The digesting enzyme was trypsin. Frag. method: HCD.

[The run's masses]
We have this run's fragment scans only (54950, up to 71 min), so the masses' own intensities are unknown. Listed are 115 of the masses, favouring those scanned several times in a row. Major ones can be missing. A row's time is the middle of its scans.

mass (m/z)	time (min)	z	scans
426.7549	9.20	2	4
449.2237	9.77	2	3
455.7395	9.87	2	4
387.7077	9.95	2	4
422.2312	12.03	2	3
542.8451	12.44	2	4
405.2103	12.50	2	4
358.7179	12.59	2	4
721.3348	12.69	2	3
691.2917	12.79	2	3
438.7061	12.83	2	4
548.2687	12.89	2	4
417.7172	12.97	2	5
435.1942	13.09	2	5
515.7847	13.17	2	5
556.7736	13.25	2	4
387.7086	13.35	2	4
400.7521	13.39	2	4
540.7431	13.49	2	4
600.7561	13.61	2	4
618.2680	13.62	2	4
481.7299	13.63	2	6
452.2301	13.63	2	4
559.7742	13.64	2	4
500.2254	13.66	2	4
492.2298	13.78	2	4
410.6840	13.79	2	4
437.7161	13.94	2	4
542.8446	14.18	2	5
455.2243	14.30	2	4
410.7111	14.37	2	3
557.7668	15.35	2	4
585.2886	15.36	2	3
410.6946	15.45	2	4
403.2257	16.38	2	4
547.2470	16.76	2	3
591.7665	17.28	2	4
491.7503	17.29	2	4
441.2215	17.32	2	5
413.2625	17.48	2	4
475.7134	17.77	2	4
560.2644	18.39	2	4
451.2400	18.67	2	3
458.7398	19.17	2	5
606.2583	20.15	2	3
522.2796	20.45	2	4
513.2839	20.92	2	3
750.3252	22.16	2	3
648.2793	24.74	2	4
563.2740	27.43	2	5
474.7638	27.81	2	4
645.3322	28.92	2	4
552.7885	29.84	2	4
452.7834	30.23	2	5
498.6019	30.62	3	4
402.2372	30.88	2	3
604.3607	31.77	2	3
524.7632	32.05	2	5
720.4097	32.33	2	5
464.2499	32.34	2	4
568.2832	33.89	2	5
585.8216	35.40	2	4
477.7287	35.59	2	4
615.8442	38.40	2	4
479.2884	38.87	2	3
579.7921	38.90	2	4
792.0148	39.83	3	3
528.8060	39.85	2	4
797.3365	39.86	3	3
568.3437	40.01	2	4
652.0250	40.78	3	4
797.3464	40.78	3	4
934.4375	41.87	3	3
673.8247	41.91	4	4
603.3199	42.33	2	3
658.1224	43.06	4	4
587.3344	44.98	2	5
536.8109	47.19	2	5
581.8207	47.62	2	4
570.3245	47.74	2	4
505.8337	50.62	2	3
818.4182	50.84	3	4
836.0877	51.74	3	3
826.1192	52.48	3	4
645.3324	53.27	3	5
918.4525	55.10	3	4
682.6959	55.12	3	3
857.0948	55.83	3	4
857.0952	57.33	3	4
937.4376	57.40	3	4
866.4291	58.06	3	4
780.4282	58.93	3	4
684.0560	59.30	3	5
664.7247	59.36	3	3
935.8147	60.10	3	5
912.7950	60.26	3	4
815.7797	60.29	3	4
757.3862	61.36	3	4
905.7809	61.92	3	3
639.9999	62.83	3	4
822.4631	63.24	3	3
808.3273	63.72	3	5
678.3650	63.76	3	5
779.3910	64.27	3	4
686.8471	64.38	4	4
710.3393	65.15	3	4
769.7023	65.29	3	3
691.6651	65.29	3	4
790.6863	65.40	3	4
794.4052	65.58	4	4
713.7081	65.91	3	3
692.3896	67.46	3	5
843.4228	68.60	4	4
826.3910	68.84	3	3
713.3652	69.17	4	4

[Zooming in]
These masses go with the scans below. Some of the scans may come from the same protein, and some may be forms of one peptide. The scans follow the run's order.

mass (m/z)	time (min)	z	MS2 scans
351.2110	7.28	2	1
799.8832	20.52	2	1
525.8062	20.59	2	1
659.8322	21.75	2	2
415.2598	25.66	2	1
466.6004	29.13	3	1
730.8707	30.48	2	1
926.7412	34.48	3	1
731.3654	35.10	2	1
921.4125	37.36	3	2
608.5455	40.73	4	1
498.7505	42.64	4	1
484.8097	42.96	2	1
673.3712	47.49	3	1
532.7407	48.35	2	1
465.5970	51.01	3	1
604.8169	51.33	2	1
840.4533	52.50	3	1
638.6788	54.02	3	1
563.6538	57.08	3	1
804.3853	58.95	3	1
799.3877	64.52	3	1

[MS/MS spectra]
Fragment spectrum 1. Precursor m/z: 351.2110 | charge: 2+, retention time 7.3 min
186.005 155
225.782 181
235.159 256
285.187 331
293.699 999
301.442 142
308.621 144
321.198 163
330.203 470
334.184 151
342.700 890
Identified fragments: nothing assigned
Suggested sequence: no reliable match

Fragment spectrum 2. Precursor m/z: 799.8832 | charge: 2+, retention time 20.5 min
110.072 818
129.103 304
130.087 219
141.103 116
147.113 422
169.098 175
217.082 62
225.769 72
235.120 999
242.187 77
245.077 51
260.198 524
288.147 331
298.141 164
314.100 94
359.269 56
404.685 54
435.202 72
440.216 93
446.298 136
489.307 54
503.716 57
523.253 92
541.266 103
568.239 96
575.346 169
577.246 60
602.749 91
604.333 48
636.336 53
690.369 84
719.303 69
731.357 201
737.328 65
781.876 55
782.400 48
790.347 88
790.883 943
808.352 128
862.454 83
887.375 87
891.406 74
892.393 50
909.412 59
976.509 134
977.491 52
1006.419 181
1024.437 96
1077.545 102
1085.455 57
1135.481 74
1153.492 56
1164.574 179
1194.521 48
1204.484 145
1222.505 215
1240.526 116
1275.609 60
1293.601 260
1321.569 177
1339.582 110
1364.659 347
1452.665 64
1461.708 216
Identified fragments:
- b2, 235.120
- prec-H2O^2, 790.883
- imm(H), 110.072
- y2, 260.198
- y1, 147.113
- y13, 1364.659
- b3-H2O, 288.147
- y1-H2O, 129.103
- y12, 1293.601
- y1-NH3, 130.087
- y14, 1461.708
- b12-H2O, 1222.505
- y14^2, 731.357
- b10-H2O, 1006.419
- y11, 1164.574
- b13-H2O, 1321.569
- int PA, 169.098
- y5, 575.346
- int PAE, 298.141
- y4, 446.298
- y9, 976.509
- b8, 808.352
- b12, 1240.526
- int PA-CO, 141.103
- b13, 1339.582
- y10, 1077.545
- b10, 1024.437
- b11-H2O^2, 568.239
- b8-H2O, 790.347
- y6, 690.369
- y8, 862.454
- y2-H2O, 242.187
- b11-H2O, 1135.481
- b9-H2O, 891.406
- b4, 435.202
- b7-H2O, 719.303
- b7, 737.328
- b14, 1452.665
- int ES, 217.082
- y12-H2O, 1275.609
- b11^2, 577.246
- b9, 909.412
- b10-H2O^2, 503.716
- y3, 359.269
- b11, 1153.492
- b8^2, 404.685
- int DE, 245.077
- b9-NH3, 892.393
Suggested sequence: HPAESTNATDESVLK (99%)

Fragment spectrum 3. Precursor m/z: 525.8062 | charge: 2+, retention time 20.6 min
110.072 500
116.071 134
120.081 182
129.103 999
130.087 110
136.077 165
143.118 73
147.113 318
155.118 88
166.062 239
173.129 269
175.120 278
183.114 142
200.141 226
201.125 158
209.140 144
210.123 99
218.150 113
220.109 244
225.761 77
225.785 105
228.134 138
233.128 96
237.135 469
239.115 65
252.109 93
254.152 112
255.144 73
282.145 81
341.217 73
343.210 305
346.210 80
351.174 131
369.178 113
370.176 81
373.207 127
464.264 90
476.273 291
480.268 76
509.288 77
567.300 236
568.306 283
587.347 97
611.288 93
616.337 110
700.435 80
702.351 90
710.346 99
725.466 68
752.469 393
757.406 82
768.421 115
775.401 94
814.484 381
Identified fragments:
- y1-H2O, 129.103
- imm(H), 110.072
- b2, 237.135
- y7, 814.484
- y1, 147.113
- y8^2, 476.273
- y2-H2O, 200.141
- y2-NH3, 201.125
- a2, 209.140
- b3, 351.174
- y2, 218.150
- y1-NH3, 130.087
- y5, 587.347
- b4, 464.264
- y6, 700.435
- y3, 346.210
- int NIL, 341.217
Suggested sequence: VHNILQQAK (99%)

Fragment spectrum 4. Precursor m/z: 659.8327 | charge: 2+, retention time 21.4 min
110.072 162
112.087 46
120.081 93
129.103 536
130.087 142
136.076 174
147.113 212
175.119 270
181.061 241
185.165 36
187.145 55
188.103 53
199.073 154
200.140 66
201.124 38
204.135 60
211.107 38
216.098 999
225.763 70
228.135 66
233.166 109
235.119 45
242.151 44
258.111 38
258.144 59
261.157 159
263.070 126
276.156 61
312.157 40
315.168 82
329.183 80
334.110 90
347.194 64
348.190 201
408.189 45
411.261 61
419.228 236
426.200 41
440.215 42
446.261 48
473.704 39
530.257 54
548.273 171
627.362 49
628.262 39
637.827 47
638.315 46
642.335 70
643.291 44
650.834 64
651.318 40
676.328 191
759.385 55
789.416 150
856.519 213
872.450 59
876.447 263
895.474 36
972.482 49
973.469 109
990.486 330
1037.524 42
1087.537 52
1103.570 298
Identified fragments:
- b2, 216.098
- y1-H2O, 129.103
- y10, 990.486
- y11, 1103.570
- y9, 876.447
- y5, 419.228
- y1, 147.113
- y4, 348.190
- y7, 676.328
- y6, 548.273
- y3, 261.157
- b2-NH3, 199.073
- y8, 789.416
- y1-NH3, 130.087
- y10-NH3, 973.469
- int LNS, 315.168
- b3, 329.183
- int LN-CO, 200.140
- int LN, 228.135
- prec-H2O^2, 650.834
- y2, 204.135
- b5, 530.257
- a2, 188.103
- y10-H2O, 972.482
- int QL, 242.151
- b4-NH3, 426.200
- b3-NH3, 312.157
- prec-NH3^2, 651.318
- int SL, 201.124
- int QE, 258.111
Suggested sequence: SQLNSLQEASGGK (99%)

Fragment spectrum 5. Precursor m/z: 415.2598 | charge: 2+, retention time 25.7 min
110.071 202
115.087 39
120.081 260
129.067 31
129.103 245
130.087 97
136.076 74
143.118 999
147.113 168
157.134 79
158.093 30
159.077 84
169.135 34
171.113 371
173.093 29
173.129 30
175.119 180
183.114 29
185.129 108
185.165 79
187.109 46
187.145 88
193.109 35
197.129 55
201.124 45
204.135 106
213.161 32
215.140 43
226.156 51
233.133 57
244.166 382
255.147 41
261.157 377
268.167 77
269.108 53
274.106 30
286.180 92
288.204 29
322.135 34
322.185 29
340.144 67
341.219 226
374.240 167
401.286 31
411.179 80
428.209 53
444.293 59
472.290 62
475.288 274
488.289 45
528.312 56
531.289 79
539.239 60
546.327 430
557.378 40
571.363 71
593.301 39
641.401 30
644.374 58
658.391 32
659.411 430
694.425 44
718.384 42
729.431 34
Identified fragments:
- a2, 143.118
- y6, 546.327
- y7, 659.411
- y3, 261.157
- b2, 171.113
- y5, 475.288
- y1-H2O, 129.103
- y1, 147.113
- y4, 374.240
- int IA, 185.129
- y2, 204.135
- y1-NH3, 130.087
- int TL-CO, 187.145
- int IA-CO, 157.134
- int VI-CO, 185.165
- y6-H2O, 528.312
- int TL-H2O, 197.129
- y2-NH3, 187.109
- int TL, 215.140
- int VI, 213.161
- y7-H2O, 641.401
- int AT, 173.093
Suggested sequence: AVIATLGGK (99%)

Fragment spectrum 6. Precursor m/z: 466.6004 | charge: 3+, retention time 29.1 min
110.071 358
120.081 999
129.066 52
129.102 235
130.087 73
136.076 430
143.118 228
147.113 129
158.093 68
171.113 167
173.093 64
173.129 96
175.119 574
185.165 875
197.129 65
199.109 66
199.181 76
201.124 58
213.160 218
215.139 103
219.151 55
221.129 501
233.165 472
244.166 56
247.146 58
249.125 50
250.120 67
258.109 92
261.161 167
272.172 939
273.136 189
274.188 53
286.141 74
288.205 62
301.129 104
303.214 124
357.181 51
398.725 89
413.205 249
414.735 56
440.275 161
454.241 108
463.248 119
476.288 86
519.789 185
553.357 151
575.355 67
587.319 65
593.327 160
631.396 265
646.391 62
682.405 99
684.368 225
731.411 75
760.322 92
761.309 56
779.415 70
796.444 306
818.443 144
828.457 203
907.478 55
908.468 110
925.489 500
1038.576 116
Identified fragments:
- imm(F), 120.081
- a2, 185.165
- y1, 175.119
- y7, 925.489
- int FL-CO, 233.165
- imm(H), 110.071
- y6, 796.444
- b2, 213.160
- y8^2, 519.789
- int FL, 261.161
- y3, 440.275
- y9^2, 593.327
- y4, 553.357
- y2, 303.214
- y7^2, 463.248
- y8, 1038.576
- y7-NH3, 908.468
- y7-H2O^2, 454.241
- y5, 682.405
- y6^2, 398.725
- y6-NH3, 779.415
- y1-NH3, 158.093
- int VF, 247.146
- y7-H2O, 907.478
- int VF-CO, 219.151
- int LEN, 357.181
Suggested sequence: LVFLENELHKR (99%)

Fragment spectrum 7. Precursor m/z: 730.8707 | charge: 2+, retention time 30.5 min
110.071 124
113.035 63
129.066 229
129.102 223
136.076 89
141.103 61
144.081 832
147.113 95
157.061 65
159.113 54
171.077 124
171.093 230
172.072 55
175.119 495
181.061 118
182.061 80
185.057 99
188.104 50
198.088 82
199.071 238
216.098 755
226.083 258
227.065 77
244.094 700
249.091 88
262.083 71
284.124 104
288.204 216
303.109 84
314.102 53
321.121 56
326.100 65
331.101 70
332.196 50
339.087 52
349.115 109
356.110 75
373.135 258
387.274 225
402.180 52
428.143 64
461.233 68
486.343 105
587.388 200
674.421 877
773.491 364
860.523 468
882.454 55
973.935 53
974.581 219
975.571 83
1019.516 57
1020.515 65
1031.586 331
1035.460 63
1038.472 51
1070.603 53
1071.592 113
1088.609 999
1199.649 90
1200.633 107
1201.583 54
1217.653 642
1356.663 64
Identified fragments:
- y11, 1088.609
- y6, 674.421
- a2, 216.098
- b2, 244.094
- y12, 1217.653
- y1, 175.119
- y8, 860.523
- y7, 773.491
- y10, 1031.586
- b2-H2O, 226.083
- b3, 373.135
- y3, 387.274
- y2, 288.204
- y5, 587.388
- y11-NH3, 1071.592
- y12-NH3, 1200.633
- y4, 486.343
- y12-H2O, 1199.649
- b2-NH3, 227.065
- b3-NH3, 356.110
- int GN, 172.072
- y11-H2O, 1070.603
Suggested sequence: NEEGGNSVSTVVLR (99%)

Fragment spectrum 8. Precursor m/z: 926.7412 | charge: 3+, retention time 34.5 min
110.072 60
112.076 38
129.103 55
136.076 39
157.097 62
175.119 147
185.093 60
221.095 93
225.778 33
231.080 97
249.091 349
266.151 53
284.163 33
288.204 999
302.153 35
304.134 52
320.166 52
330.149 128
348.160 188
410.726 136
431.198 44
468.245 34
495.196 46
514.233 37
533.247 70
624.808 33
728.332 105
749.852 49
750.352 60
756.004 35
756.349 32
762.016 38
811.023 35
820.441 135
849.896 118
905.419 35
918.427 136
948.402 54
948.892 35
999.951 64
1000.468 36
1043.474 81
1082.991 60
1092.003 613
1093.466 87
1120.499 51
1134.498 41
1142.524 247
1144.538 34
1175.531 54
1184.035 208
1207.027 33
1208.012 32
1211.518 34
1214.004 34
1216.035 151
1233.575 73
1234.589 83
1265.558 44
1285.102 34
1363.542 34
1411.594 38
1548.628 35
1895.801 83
Identified fragments:
- y2, 288.204
- y18^2, 1092.003
- b2, 249.091
- y19^2, 1142.524
- y20-CH4SO^2, 1184.035
- b3, 348.160
- y20^2, 1216.035
- y1, 175.119
- y15^2, 918.427
- y6^2, 410.726
- y6, 820.441
- b3-H2O, 330.149
- y14^2, 849.896
- b2-H2O, 231.080
- a2, 221.095
- y17^2, 1043.474
- y21-CH4SO^2, 1233.575
- int DNRF, 533.247
- y16^2, 999.951
- y12^2 isotope, 750.352
- y18-H2O^2, 1082.991
- imm(H), 110.072
- b2-CH4SO, 185.093
- a3, 320.166
- y12^2, 749.852
- b4, 495.196
- b4-CH4SO, 431.198
- y21^2, 1265.558
- imm(Y), 136.076
- y20^3, 811.023
- y7^2, 468.245
- y9-NH3, 1144.538
- y10^2, 624.808
- y20-H2O^2, 1207.027
- b3-CH4SO, 284.163
Suggested sequence: M[Oxidation]TVM[Oxidation]TPSYHAESYSPEDNRFDLR (99%)

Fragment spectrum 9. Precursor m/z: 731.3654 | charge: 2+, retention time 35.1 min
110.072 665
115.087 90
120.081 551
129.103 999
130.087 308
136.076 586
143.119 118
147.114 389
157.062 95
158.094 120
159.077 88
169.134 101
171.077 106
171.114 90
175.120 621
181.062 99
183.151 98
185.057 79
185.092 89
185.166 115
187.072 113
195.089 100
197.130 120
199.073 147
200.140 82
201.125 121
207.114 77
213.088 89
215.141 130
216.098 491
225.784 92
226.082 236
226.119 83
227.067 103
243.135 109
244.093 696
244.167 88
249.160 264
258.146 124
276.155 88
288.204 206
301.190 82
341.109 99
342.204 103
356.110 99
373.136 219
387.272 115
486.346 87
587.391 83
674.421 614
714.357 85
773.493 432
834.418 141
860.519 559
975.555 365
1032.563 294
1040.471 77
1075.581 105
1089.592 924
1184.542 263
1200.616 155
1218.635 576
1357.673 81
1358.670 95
Compared with scan 7, this peptide measures about 0.99 Da heavier. Recurring here: scan 7's y1, y2, y3, y4, y5, y6, y7 and y8. Shifted by that mass: that scan's y10 to 1032.563, y11 to 1089.592, y12 to 1218.635.
Identified fragments:
- y11, 1089.592
- b2, 244.093
- y1, 175.120
- y6, 674.421
- y12, 1218.635
- y8, 860.519
- a2, 216.098
- y7, 773.493
- y9, 975.555
- y10, 1032.563
- b2-H2O, 226.082
- b3, 373.136
- y2, 288.204
- y12-H2O, 1200.616
- int TV, 201.125
- y1-NH3, 158.094
- y3, 387.272
- int EG, 187.072
- b2-NH3, 227.067
- b3-NH3, 356.110
- int EG-CO, 159.077
- y4, 486.346
- y5, 587.391
Suggested sequence: NEEGGN[Deamidated]SVSTVVLR (99%)

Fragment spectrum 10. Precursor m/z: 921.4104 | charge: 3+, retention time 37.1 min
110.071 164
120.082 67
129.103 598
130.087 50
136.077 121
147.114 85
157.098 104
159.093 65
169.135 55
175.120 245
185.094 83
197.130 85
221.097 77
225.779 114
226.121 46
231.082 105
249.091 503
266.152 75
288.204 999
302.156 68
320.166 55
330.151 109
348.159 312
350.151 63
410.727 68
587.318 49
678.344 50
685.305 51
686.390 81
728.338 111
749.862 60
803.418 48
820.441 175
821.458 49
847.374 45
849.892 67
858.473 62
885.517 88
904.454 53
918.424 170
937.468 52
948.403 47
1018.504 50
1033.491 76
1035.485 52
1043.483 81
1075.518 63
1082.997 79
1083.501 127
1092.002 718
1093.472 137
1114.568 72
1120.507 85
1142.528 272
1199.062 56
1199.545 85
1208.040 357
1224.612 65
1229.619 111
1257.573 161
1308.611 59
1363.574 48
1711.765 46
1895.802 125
Compared with scan 8, this peptide measures about 15.99 Da lighter. Shared peaks include scan 8's y6, y6^2, y12^2, y14^2, y15^2, y17^2, y18^2 and y19^2. Moved by the same mass, divided by the ion's charge: scan 8's y20^2 to 1208.040, y21^2 to 1257.573.
Identified fragments:
- y2, 288.204
- y18^2, 1092.002
- b2, 249.091
- y20^2, 1208.040
- b3, 348.159
- y19^2, 1142.528
- y1, 175.120
- y6, 820.441
- y15^2, 918.424
- imm(H), 110.071
- y21^2, 1257.573
- y18-H2O^2 isotope, 1083.501
- imm(Y), 136.077
- b3-H2O, 330.151
- b2-H2O, 231.082
- y20-NH3^2, 1199.545
- b2-CH4SO, 185.094
- y17^2, 1043.483
- y18-H2O^2, 1082.997
- a2, 221.097
- y6^2, 410.727
- y14^2, 849.892
- imm(F), 120.082
- y12^2, 749.862
- a3, 320.166
- y6-NH3, 803.418
Suggested sequence: M[Oxidation]TVMTPSYHAESYSPEDNRFDLR (99%)

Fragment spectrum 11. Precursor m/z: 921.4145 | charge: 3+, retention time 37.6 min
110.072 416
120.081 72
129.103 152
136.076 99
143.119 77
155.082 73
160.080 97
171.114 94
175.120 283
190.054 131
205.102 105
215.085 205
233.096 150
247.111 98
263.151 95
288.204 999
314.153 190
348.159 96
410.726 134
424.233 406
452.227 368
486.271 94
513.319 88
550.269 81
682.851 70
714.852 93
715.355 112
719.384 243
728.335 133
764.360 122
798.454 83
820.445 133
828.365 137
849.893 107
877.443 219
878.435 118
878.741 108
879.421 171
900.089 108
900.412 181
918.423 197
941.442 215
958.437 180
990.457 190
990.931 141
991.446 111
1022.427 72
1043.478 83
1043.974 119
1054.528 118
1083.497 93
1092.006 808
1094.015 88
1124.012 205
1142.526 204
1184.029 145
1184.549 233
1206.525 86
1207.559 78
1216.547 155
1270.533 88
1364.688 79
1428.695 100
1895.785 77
The same precursor as scan 10. A modification may sit on another residue here, which would move the fragments between the two sites. The peaks in common include that scan's y2, y6, y6^2, y14^2, y15^2, y17^2, y18^2 and y19^2.
Identified fragments:
- y2, 288.204
- y18^2, 1092.006
- imm(H), 110.072
- y1, 175.120
- b2-H2O, 215.085
- y19^2, 1142.526
- y15^2, 918.423
- b3-H2O, 314.153
- b2, 233.096
- y6^2, 410.726
- y6, 820.445
- y17^2 isotope, 1043.974
- y16-NH3^2, 991.446
- y14^2, 849.893
- a2, 205.102
- imm(Y), 136.076
- int VM[Oxidation], 247.111
- int TVM[Oxidation], 348.159
- y17^2, 1043.478
- imm(F), 120.081
Suggested sequence: MTVM[Oxidation]TPSYHAESYSPEDNRFDLR (90%)

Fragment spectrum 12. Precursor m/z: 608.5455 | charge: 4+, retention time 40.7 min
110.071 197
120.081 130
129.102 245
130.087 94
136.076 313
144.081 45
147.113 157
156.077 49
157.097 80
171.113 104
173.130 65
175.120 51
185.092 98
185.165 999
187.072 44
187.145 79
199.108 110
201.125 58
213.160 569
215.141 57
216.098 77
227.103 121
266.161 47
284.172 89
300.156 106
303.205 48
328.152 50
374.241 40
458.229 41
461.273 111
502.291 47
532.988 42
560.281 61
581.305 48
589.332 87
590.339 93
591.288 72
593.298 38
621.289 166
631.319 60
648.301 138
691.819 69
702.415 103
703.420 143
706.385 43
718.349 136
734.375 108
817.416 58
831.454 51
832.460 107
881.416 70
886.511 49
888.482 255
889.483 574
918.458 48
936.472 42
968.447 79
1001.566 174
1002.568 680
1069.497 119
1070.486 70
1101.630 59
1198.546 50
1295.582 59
Identified fragments:
- imm(Y), 136.076
- y1-H2O, 129.102
- imm(H), 110.071
- b5, 621.289
- y1, 147.113
- y11^2, 648.301
- y6, 718.349
- imm(F), 120.081
- y9, 1069.497
- b6, 734.375
- y1-NH3, 130.087
- y2, 284.172
- y8, 968.447
- y7, 881.416
- y12^2, 691.819
- y4, 560.281
- y5, 631.319
- y11, 1295.582
- b7-H2O, 817.416
- y10, 1198.546
- int PET, 328.152
- b8-H2O, 918.458
- y2-H2O, 266.161
- b8, 936.472
- b4, 458.229
- a5, 593.298
Suggested sequence: KAEEYLTTLSPETSYSAFEHK (99%)
Probable co-eluting peptide: LVLGELQSAGVK (2+), giving b2 213.160, y3 303.205, y4 374.241, y5 461.273, y6 589.332, y7 702.415, y8 831.454, y9 888.482, y10 1001.566

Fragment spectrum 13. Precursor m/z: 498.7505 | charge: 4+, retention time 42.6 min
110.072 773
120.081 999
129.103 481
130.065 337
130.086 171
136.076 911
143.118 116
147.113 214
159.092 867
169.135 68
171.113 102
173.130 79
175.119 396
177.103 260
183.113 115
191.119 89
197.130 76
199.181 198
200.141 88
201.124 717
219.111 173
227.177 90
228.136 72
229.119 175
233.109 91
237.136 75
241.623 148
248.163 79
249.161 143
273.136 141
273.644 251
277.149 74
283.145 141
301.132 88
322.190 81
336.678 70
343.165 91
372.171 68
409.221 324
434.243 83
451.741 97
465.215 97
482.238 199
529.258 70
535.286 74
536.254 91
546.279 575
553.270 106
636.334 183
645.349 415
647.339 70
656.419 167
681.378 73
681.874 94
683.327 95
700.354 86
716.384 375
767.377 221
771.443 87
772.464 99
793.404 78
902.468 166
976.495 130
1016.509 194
Identified fragments:
- imm(F), 120.081
- imm(Y), 136.076
- imm(W), 159.092
- imm(H), 110.072
- y4, 546.279
- y5, 645.349
- y1, 175.119
- y6, 716.384
- y3, 409.221
- y4^2, 273.644
- b4, 482.238
- y8, 1016.509
- int AF, 219.111
- y7, 902.468
- b4^2, 241.623
- int NW-CO, 273.136
- b8, 976.495
- int AV-CO, 143.118
- b5, 553.270
- int AV, 171.113
- y7^2, 451.741
- b4-NH3, 465.215
- b6-NH3, 683.327
- b5-NH3, 536.254
- b4-NH3^2, 233.109
- int AF-CO, 191.119
- int NW, 301.132
- int LN-CO, 200.141
- y2, 322.190
- int VH, 237.136
- int LN, 228.136
- y4-NH3, 529.258
Suggested sequence: KSEHAFYLNWAVHSFR (99%)

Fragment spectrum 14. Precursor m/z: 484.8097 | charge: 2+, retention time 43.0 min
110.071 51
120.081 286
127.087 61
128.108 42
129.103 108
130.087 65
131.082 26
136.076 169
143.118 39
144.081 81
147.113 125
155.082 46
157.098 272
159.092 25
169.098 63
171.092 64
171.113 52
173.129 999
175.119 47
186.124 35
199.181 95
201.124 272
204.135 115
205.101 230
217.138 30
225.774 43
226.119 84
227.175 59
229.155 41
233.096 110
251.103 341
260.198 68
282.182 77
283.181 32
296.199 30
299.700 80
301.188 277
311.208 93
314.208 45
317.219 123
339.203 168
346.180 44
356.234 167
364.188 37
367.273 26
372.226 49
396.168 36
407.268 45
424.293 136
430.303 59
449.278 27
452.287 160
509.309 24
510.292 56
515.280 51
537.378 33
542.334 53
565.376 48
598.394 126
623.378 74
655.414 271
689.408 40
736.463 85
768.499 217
Identified fragments:
- a2, 173.129
- b2, 201.124
- y7, 655.414
- y8, 768.499
- int IGPA, 339.203
- int PALIG, 452.287
- y6, 598.394
- y1, 147.113
- y3, 317.219
- y2, 204.135
- y1-H2O, 129.103
- int GPA, 226.119
- y6^2, 299.700
- int PAL, 282.182
- y1-NH3, 130.087
- y4, 430.303
- b3, 314.208
- y2-H2O, 186.124
- b3-H2O, 296.199
Suggested sequence: SIIGPALIGK (99%)

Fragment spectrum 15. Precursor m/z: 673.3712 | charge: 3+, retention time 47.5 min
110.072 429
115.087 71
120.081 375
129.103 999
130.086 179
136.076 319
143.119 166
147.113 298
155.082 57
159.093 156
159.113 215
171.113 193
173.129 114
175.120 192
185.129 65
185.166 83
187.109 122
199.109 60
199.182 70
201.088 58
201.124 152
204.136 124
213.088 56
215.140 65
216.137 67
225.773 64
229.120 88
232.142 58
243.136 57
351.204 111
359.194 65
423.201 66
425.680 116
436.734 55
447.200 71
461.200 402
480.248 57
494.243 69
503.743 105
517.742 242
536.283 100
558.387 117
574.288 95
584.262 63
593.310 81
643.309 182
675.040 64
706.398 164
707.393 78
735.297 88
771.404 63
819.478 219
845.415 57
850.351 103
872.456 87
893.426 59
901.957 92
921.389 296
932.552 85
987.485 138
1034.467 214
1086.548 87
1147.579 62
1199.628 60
Identified fragments:
- y1-H2O, 129.103
- imm(H), 110.072
- imm(F), 120.081
- imm(Y), 136.076
- y1, 147.113
- b8, 819.478
- b2, 171.113
- y5, 643.309
- y1-NH3, 130.086
- a2, 143.119
- b7, 706.398
- int LD-CO, 201.124
- y8, 987.485
- y2, 204.136
- y2-NH3, 187.109
- y3, 351.204
- b5, 536.283
- int LD, 229.120
- y7, 872.456
- y9, 1086.548
- b9, 932.552
- b6, 593.310
- y8^2, 494.243
- int LDHG, 423.201
- int AL, 185.129
- y6, 771.404
- y10, 1199.628
- y4, 480.248
- y7^2, 436.734
Suggested sequence: VALDHGLILVDTKYEFGK (99%)

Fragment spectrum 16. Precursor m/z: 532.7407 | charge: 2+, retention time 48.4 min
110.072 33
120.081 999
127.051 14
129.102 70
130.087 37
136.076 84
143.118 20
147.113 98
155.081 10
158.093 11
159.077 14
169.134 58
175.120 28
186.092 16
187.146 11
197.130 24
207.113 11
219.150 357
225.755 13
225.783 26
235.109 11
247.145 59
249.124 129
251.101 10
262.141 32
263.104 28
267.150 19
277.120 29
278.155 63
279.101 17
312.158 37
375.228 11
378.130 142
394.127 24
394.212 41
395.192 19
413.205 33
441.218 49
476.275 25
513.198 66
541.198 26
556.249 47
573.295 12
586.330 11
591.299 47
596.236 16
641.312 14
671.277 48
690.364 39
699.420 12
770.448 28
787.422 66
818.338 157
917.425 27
Identified fragments:
- imm(F), 120.081
- a2, 219.150
- y6, 818.338
- int FDD, 378.130
- y1, 147.113
- imm(Y), 136.076
- y1-H2O, 129.102
- y2, 278.155
- b2, 247.145
- y3, 441.218
- y5, 671.277
- y4, 556.249
- b3, 394.212
- y1-NH3, 130.087
- int FD, 263.104
- y7, 917.425
- int FDDY, 541.198
- int DDY, 394.127
- int FD-CO, 235.109
Suggested sequence: FVFDDYMK (99%)

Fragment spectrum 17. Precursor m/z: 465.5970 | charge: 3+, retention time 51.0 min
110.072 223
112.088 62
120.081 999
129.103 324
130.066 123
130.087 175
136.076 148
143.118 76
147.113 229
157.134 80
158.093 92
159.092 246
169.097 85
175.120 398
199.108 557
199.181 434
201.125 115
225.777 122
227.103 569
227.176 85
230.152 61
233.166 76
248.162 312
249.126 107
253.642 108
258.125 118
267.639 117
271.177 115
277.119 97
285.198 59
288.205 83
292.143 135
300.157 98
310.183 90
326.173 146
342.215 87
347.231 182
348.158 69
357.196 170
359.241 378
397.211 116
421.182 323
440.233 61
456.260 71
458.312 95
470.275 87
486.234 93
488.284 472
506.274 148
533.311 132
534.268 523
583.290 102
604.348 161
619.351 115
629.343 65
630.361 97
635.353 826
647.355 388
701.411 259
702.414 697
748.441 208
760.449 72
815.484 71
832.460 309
Identified fragments:
- imm(F), 120.081
- y5, 635.353
- b5, 534.268
- y4, 488.284
- int LL-CO, 199.181
- y1, 175.120
- b6, 647.355
- y3, 359.241
- b4, 421.182
- imm(H), 110.072
- y6, 748.441
- a5, 506.274
- b3, 292.143
- b5^2, 267.639
- y2-NH3, 271.177
- int FE-CO, 249.126
- int FE, 277.119
- y1-NH3, 158.093
- y4-H2O, 470.275
- y3-NH3, 342.215
- int LL, 227.176
- y2, 288.205
- int FEA, 348.158
- b6-H2O, 629.343
- imm(R-NH3), 112.088
Suggested sequence: PGHELLLFEALR (99%)

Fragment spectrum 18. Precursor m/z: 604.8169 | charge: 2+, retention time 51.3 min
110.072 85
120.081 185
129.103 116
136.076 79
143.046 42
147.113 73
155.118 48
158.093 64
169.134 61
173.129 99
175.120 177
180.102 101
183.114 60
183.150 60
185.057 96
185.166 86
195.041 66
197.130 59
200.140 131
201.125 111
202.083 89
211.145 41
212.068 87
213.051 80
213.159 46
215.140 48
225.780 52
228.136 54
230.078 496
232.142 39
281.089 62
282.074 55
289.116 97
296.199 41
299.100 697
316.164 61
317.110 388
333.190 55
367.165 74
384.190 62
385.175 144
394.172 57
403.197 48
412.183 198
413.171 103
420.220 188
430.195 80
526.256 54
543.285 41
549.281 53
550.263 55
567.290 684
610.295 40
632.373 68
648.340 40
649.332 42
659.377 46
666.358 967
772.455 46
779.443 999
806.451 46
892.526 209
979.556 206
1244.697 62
Identified fragments:
- y7, 779.443
- y6, 666.358
- b3-H2O, 299.100
- y5, 567.290
- b2, 230.078
- b3, 317.110
- y8, 892.526
- y9, 979.556
- b4-H2O, 412.183
- y4, 420.220
- imm(F), 120.081
- y1, 175.120
- int SL, 201.125
- b4-NH3, 413.171
- int SL-CO, 173.129
- a3, 289.116
- a2, 202.083
- b2-H2O, 212.068
- int LV-CO, 185.166
- b4, 430.195
- b2-NH3, 213.051
- y1-NH3, 158.093
- y3-NH3, 316.164
- int SL-H2O, 183.114
- y5-NH3, 550.263
- y3, 333.190
- b5-NH3, 526.256
- y5-H2O, 549.281
- y4-NH3, 403.197
- int LV, 213.159
- y6-NH3, 649.332
- b5, 543.285
- y2, 232.142
Suggested sequence: DNSLLVFSTGR (99%)

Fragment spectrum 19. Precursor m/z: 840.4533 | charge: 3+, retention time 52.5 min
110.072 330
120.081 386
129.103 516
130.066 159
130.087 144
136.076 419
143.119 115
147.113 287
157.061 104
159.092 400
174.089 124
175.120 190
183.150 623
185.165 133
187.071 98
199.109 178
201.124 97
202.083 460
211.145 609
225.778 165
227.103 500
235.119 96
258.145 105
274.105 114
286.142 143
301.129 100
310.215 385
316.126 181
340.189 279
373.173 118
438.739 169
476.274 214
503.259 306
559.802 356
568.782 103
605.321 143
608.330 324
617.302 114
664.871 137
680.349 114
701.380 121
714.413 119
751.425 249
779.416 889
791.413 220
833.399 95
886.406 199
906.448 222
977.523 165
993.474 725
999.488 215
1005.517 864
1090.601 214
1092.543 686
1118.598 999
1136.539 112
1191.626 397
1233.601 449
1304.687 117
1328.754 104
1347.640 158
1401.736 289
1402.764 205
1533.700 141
Identified fragments:
- b10, 1118.598
- b7, 779.416
- b9, 1005.517
- y9, 993.474
- y10, 1092.543
- int LP-CO, 183.150
- int LP, 211.145
- y1-H2O, 129.103
- int PE, 227.103
- y11, 1191.626
- int PLV, 310.215
- b10^2, 559.802
- imm(H), 110.072
- b11^2, 608.330
- b9^2, 503.259
- y13, 1401.736
- y1, 147.113
- int PEL, 340.189
- a7, 751.425
- y8, 906.448
- y7, 791.413
- a10, 1090.601
- y4, 476.274
- int PE-CO, 199.109
- b8^2, 438.739
- a9, 977.523
- y2-NH3^2, 130.066
- y1-NH3, 130.087
- y5, 605.321
- b12^2, 664.871
- y13^2, 701.380
- b13^2, 714.413
- y12, 1304.687
- b6, 680.349
- y2-H2O, 258.145
- b12, 1328.754
- int SI, 201.124
Suggested sequence: GHRIESVPELPLVVSDSVESIEK (99%)

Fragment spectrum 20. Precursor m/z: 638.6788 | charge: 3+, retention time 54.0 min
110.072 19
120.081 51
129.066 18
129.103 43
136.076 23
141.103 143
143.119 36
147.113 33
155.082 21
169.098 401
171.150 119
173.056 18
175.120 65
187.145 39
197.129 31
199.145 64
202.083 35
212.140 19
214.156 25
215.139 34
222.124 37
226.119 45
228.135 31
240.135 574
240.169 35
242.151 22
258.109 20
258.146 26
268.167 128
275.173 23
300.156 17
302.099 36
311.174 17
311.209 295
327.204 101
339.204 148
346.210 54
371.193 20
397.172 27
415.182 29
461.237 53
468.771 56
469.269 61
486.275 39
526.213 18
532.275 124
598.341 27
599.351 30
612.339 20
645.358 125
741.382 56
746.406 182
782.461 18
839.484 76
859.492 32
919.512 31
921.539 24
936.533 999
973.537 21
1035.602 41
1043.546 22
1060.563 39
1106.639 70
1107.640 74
Identified fragments:
- y7, 746.406
- y6, 645.358
- y5, 532.275
- a2, 171.150
- b3, 327.204
- b2, 199.145
- b7, 741.382
- y3, 346.210
- y4, 461.237
- y1-H2O, 129.103
- y10, 1060.563
- int GDE, 302.099
- y1, 147.113
- y8, 859.492
- int LGDE, 415.182
- y2-NH3, 258.146
- y2, 275.173
- y10-NH3, 1043.546
- y9, 973.537
- int ADA, 258.109
- int LADA, 371.193
- b6, 612.339
- int LAD, 300.156
Suggested sequence: VVQLGDEISNLTLADAQK (99%)
Probable co-eluting peptide: APAVPGALFLYR (2+), giving b2 169.098, y1 175.120, b3 240.135, b4 339.204, y4 598.341, y6 782.461, y7 839.484, y8 936.533, y9 1035.602, y10 1106.639

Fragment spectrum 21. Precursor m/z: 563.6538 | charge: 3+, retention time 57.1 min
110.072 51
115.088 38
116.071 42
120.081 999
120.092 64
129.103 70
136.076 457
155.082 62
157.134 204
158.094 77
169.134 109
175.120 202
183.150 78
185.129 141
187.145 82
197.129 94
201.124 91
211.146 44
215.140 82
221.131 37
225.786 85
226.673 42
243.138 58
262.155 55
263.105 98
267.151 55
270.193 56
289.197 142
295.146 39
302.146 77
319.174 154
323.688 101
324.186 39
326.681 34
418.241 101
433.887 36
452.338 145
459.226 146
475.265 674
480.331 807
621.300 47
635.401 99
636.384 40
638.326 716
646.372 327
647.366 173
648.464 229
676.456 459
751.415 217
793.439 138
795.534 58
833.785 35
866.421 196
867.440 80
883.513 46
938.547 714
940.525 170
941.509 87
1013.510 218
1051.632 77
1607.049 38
Identified fragments:
- imm(F), 120.081
- b4, 480.331
- y6, 638.326
- b8, 938.547
- y5, 475.265
- b6, 676.456
- imm(Y), 136.076
- y9, 1013.510
- y7, 751.415
- y1, 175.120
- y3, 319.174
- int PVFD, 459.226
- a4, 452.338
- b5^2, 289.197
- int PV-CO, 169.134
- y4, 418.241
- int FD, 263.105
- int PV, 197.129
- int IP-CO, 183.150
- b9, 1051.632
- y1-NH3, 158.094
- y3-NH3, 302.146
- b2, 270.193
- y2, 262.155
- y6-NH3, 621.300
- int IP, 211.146
Suggested sequence: RIPIPVFDIYGVGSR (99%)

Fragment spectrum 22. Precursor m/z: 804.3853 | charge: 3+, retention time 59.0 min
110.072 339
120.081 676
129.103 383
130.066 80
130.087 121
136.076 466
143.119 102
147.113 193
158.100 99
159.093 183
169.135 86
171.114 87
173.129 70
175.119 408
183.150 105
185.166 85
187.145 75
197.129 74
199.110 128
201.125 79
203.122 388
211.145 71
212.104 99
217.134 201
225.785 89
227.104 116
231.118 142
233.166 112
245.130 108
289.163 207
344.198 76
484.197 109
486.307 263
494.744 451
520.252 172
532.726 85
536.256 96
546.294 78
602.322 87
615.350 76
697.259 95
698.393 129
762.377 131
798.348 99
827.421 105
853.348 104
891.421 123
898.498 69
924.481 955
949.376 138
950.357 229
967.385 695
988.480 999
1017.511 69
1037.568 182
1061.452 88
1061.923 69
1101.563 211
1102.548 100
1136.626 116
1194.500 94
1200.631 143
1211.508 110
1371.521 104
Identified fragments:
- y8, 988.480
- y8-CH4SO, 924.481
- b8, 967.385
- imm(F), 120.081
- y8^2, 494.744
- y1, 175.119
- y4, 486.307
- b8-NH3, 950.357
- y9, 1101.563
- int PF-CO, 217.134
- y9-CH4SO, 1037.568
- y10, 1200.631
- b8-H2O, 949.376
- y6, 762.377
- int PT, 199.110
- y7, 891.421
- int PE, 227.104
- a2, 233.166
- b10, 1211.508
- int PF, 245.130
- int IP-CO, 183.150
- b7, 853.348
- int NP, 212.104
- b4, 536.256
- int PT-CO, 171.114
- int PFV, 344.198
- y5, 615.350
- int IP, 211.145
Suggested sequence: FLQM[Oxidation]SDDNPFVIPEM[Oxidation]EPTLR (90%)

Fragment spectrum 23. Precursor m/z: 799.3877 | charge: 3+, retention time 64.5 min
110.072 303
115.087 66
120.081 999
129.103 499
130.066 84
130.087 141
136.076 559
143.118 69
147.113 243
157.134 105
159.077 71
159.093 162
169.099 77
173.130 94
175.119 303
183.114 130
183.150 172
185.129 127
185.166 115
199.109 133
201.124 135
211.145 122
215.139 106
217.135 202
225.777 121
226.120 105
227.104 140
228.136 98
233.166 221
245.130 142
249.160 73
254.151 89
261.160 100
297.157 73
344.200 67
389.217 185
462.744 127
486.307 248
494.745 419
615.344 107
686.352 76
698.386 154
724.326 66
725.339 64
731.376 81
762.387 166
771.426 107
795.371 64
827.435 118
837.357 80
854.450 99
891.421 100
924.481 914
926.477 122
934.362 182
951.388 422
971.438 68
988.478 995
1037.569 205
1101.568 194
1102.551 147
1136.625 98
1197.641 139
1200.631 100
Identified fragments:
- imm(F), 120.081
- y8, 988.478
- y8-CH4SO, 924.481
- b8, 951.388
- y8^2, 494.745
- y1, 175.119
- y4, 486.307
- a2, 233.166
- y9-CH4SO, 1037.569
- int PF-CO, 217.135
- y9, 1101.568
- b3, 389.217
- b8-NH3, 934.362
- int IP-CO, 183.150
- y6, 762.387
- y6-CH4SO, 698.386
- int PF, 245.130
- int PE, 227.104
- int PT, 199.109
- y8-CH4SO^2, 462.744
- int IP, 211.145
- y5, 615.344
- int TL, 215.139
- y7, 891.421
- b2, 261.160
- y10, 1200.631
- b7, 837.357
- y8-NH3, 971.438
- int PFV, 344.200
Suggested sequence: FLQMSDDNPFVIPEM[Oxidation]EPTLR picked at isotope +1 (99%)

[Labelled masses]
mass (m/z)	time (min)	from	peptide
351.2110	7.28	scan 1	unlabelled
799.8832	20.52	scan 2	HPAESTNATDESVLK
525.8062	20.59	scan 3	VHNILQQAK
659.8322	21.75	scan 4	SQLNSLQEASGGK
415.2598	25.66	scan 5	AVIATLGGK
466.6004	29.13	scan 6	LVFLENELHKR
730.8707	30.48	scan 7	NEEGGNSVSTVVLR
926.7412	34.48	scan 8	M[Oxidation]TVM[Oxidation]TPSYHAESYSPEDNRFDLR
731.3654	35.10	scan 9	NEEGGN[Deamidated]SVSTVVLR
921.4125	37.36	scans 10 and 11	M[Oxidation]TVMTPSYHAESYSPEDNRFDLR
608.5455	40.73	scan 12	KAEEYLTTLSPETSYSAFEHK
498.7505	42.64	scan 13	KSEHAFYLNWAVHSFR
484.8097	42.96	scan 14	SIIGPALIGK
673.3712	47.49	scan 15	VALDHGLILVDTKYEFGK
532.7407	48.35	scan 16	FVFDDYMK
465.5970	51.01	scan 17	PGHELLLFEALR
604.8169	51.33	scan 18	DNSLLVFSTGR
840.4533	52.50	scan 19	GHRIESVPELPLVVSDSVESIEK
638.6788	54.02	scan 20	VVQLGDEISNLTLADAQK
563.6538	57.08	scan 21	RIPIPVFDIYGVGSR
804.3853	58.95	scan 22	FLQM[Oxidation]SDDNPFVIPEM[Oxidation]EPTLR
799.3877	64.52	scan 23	FLQMSDDNPFVIPEM[Oxidation]EPTLR picked at isotope +1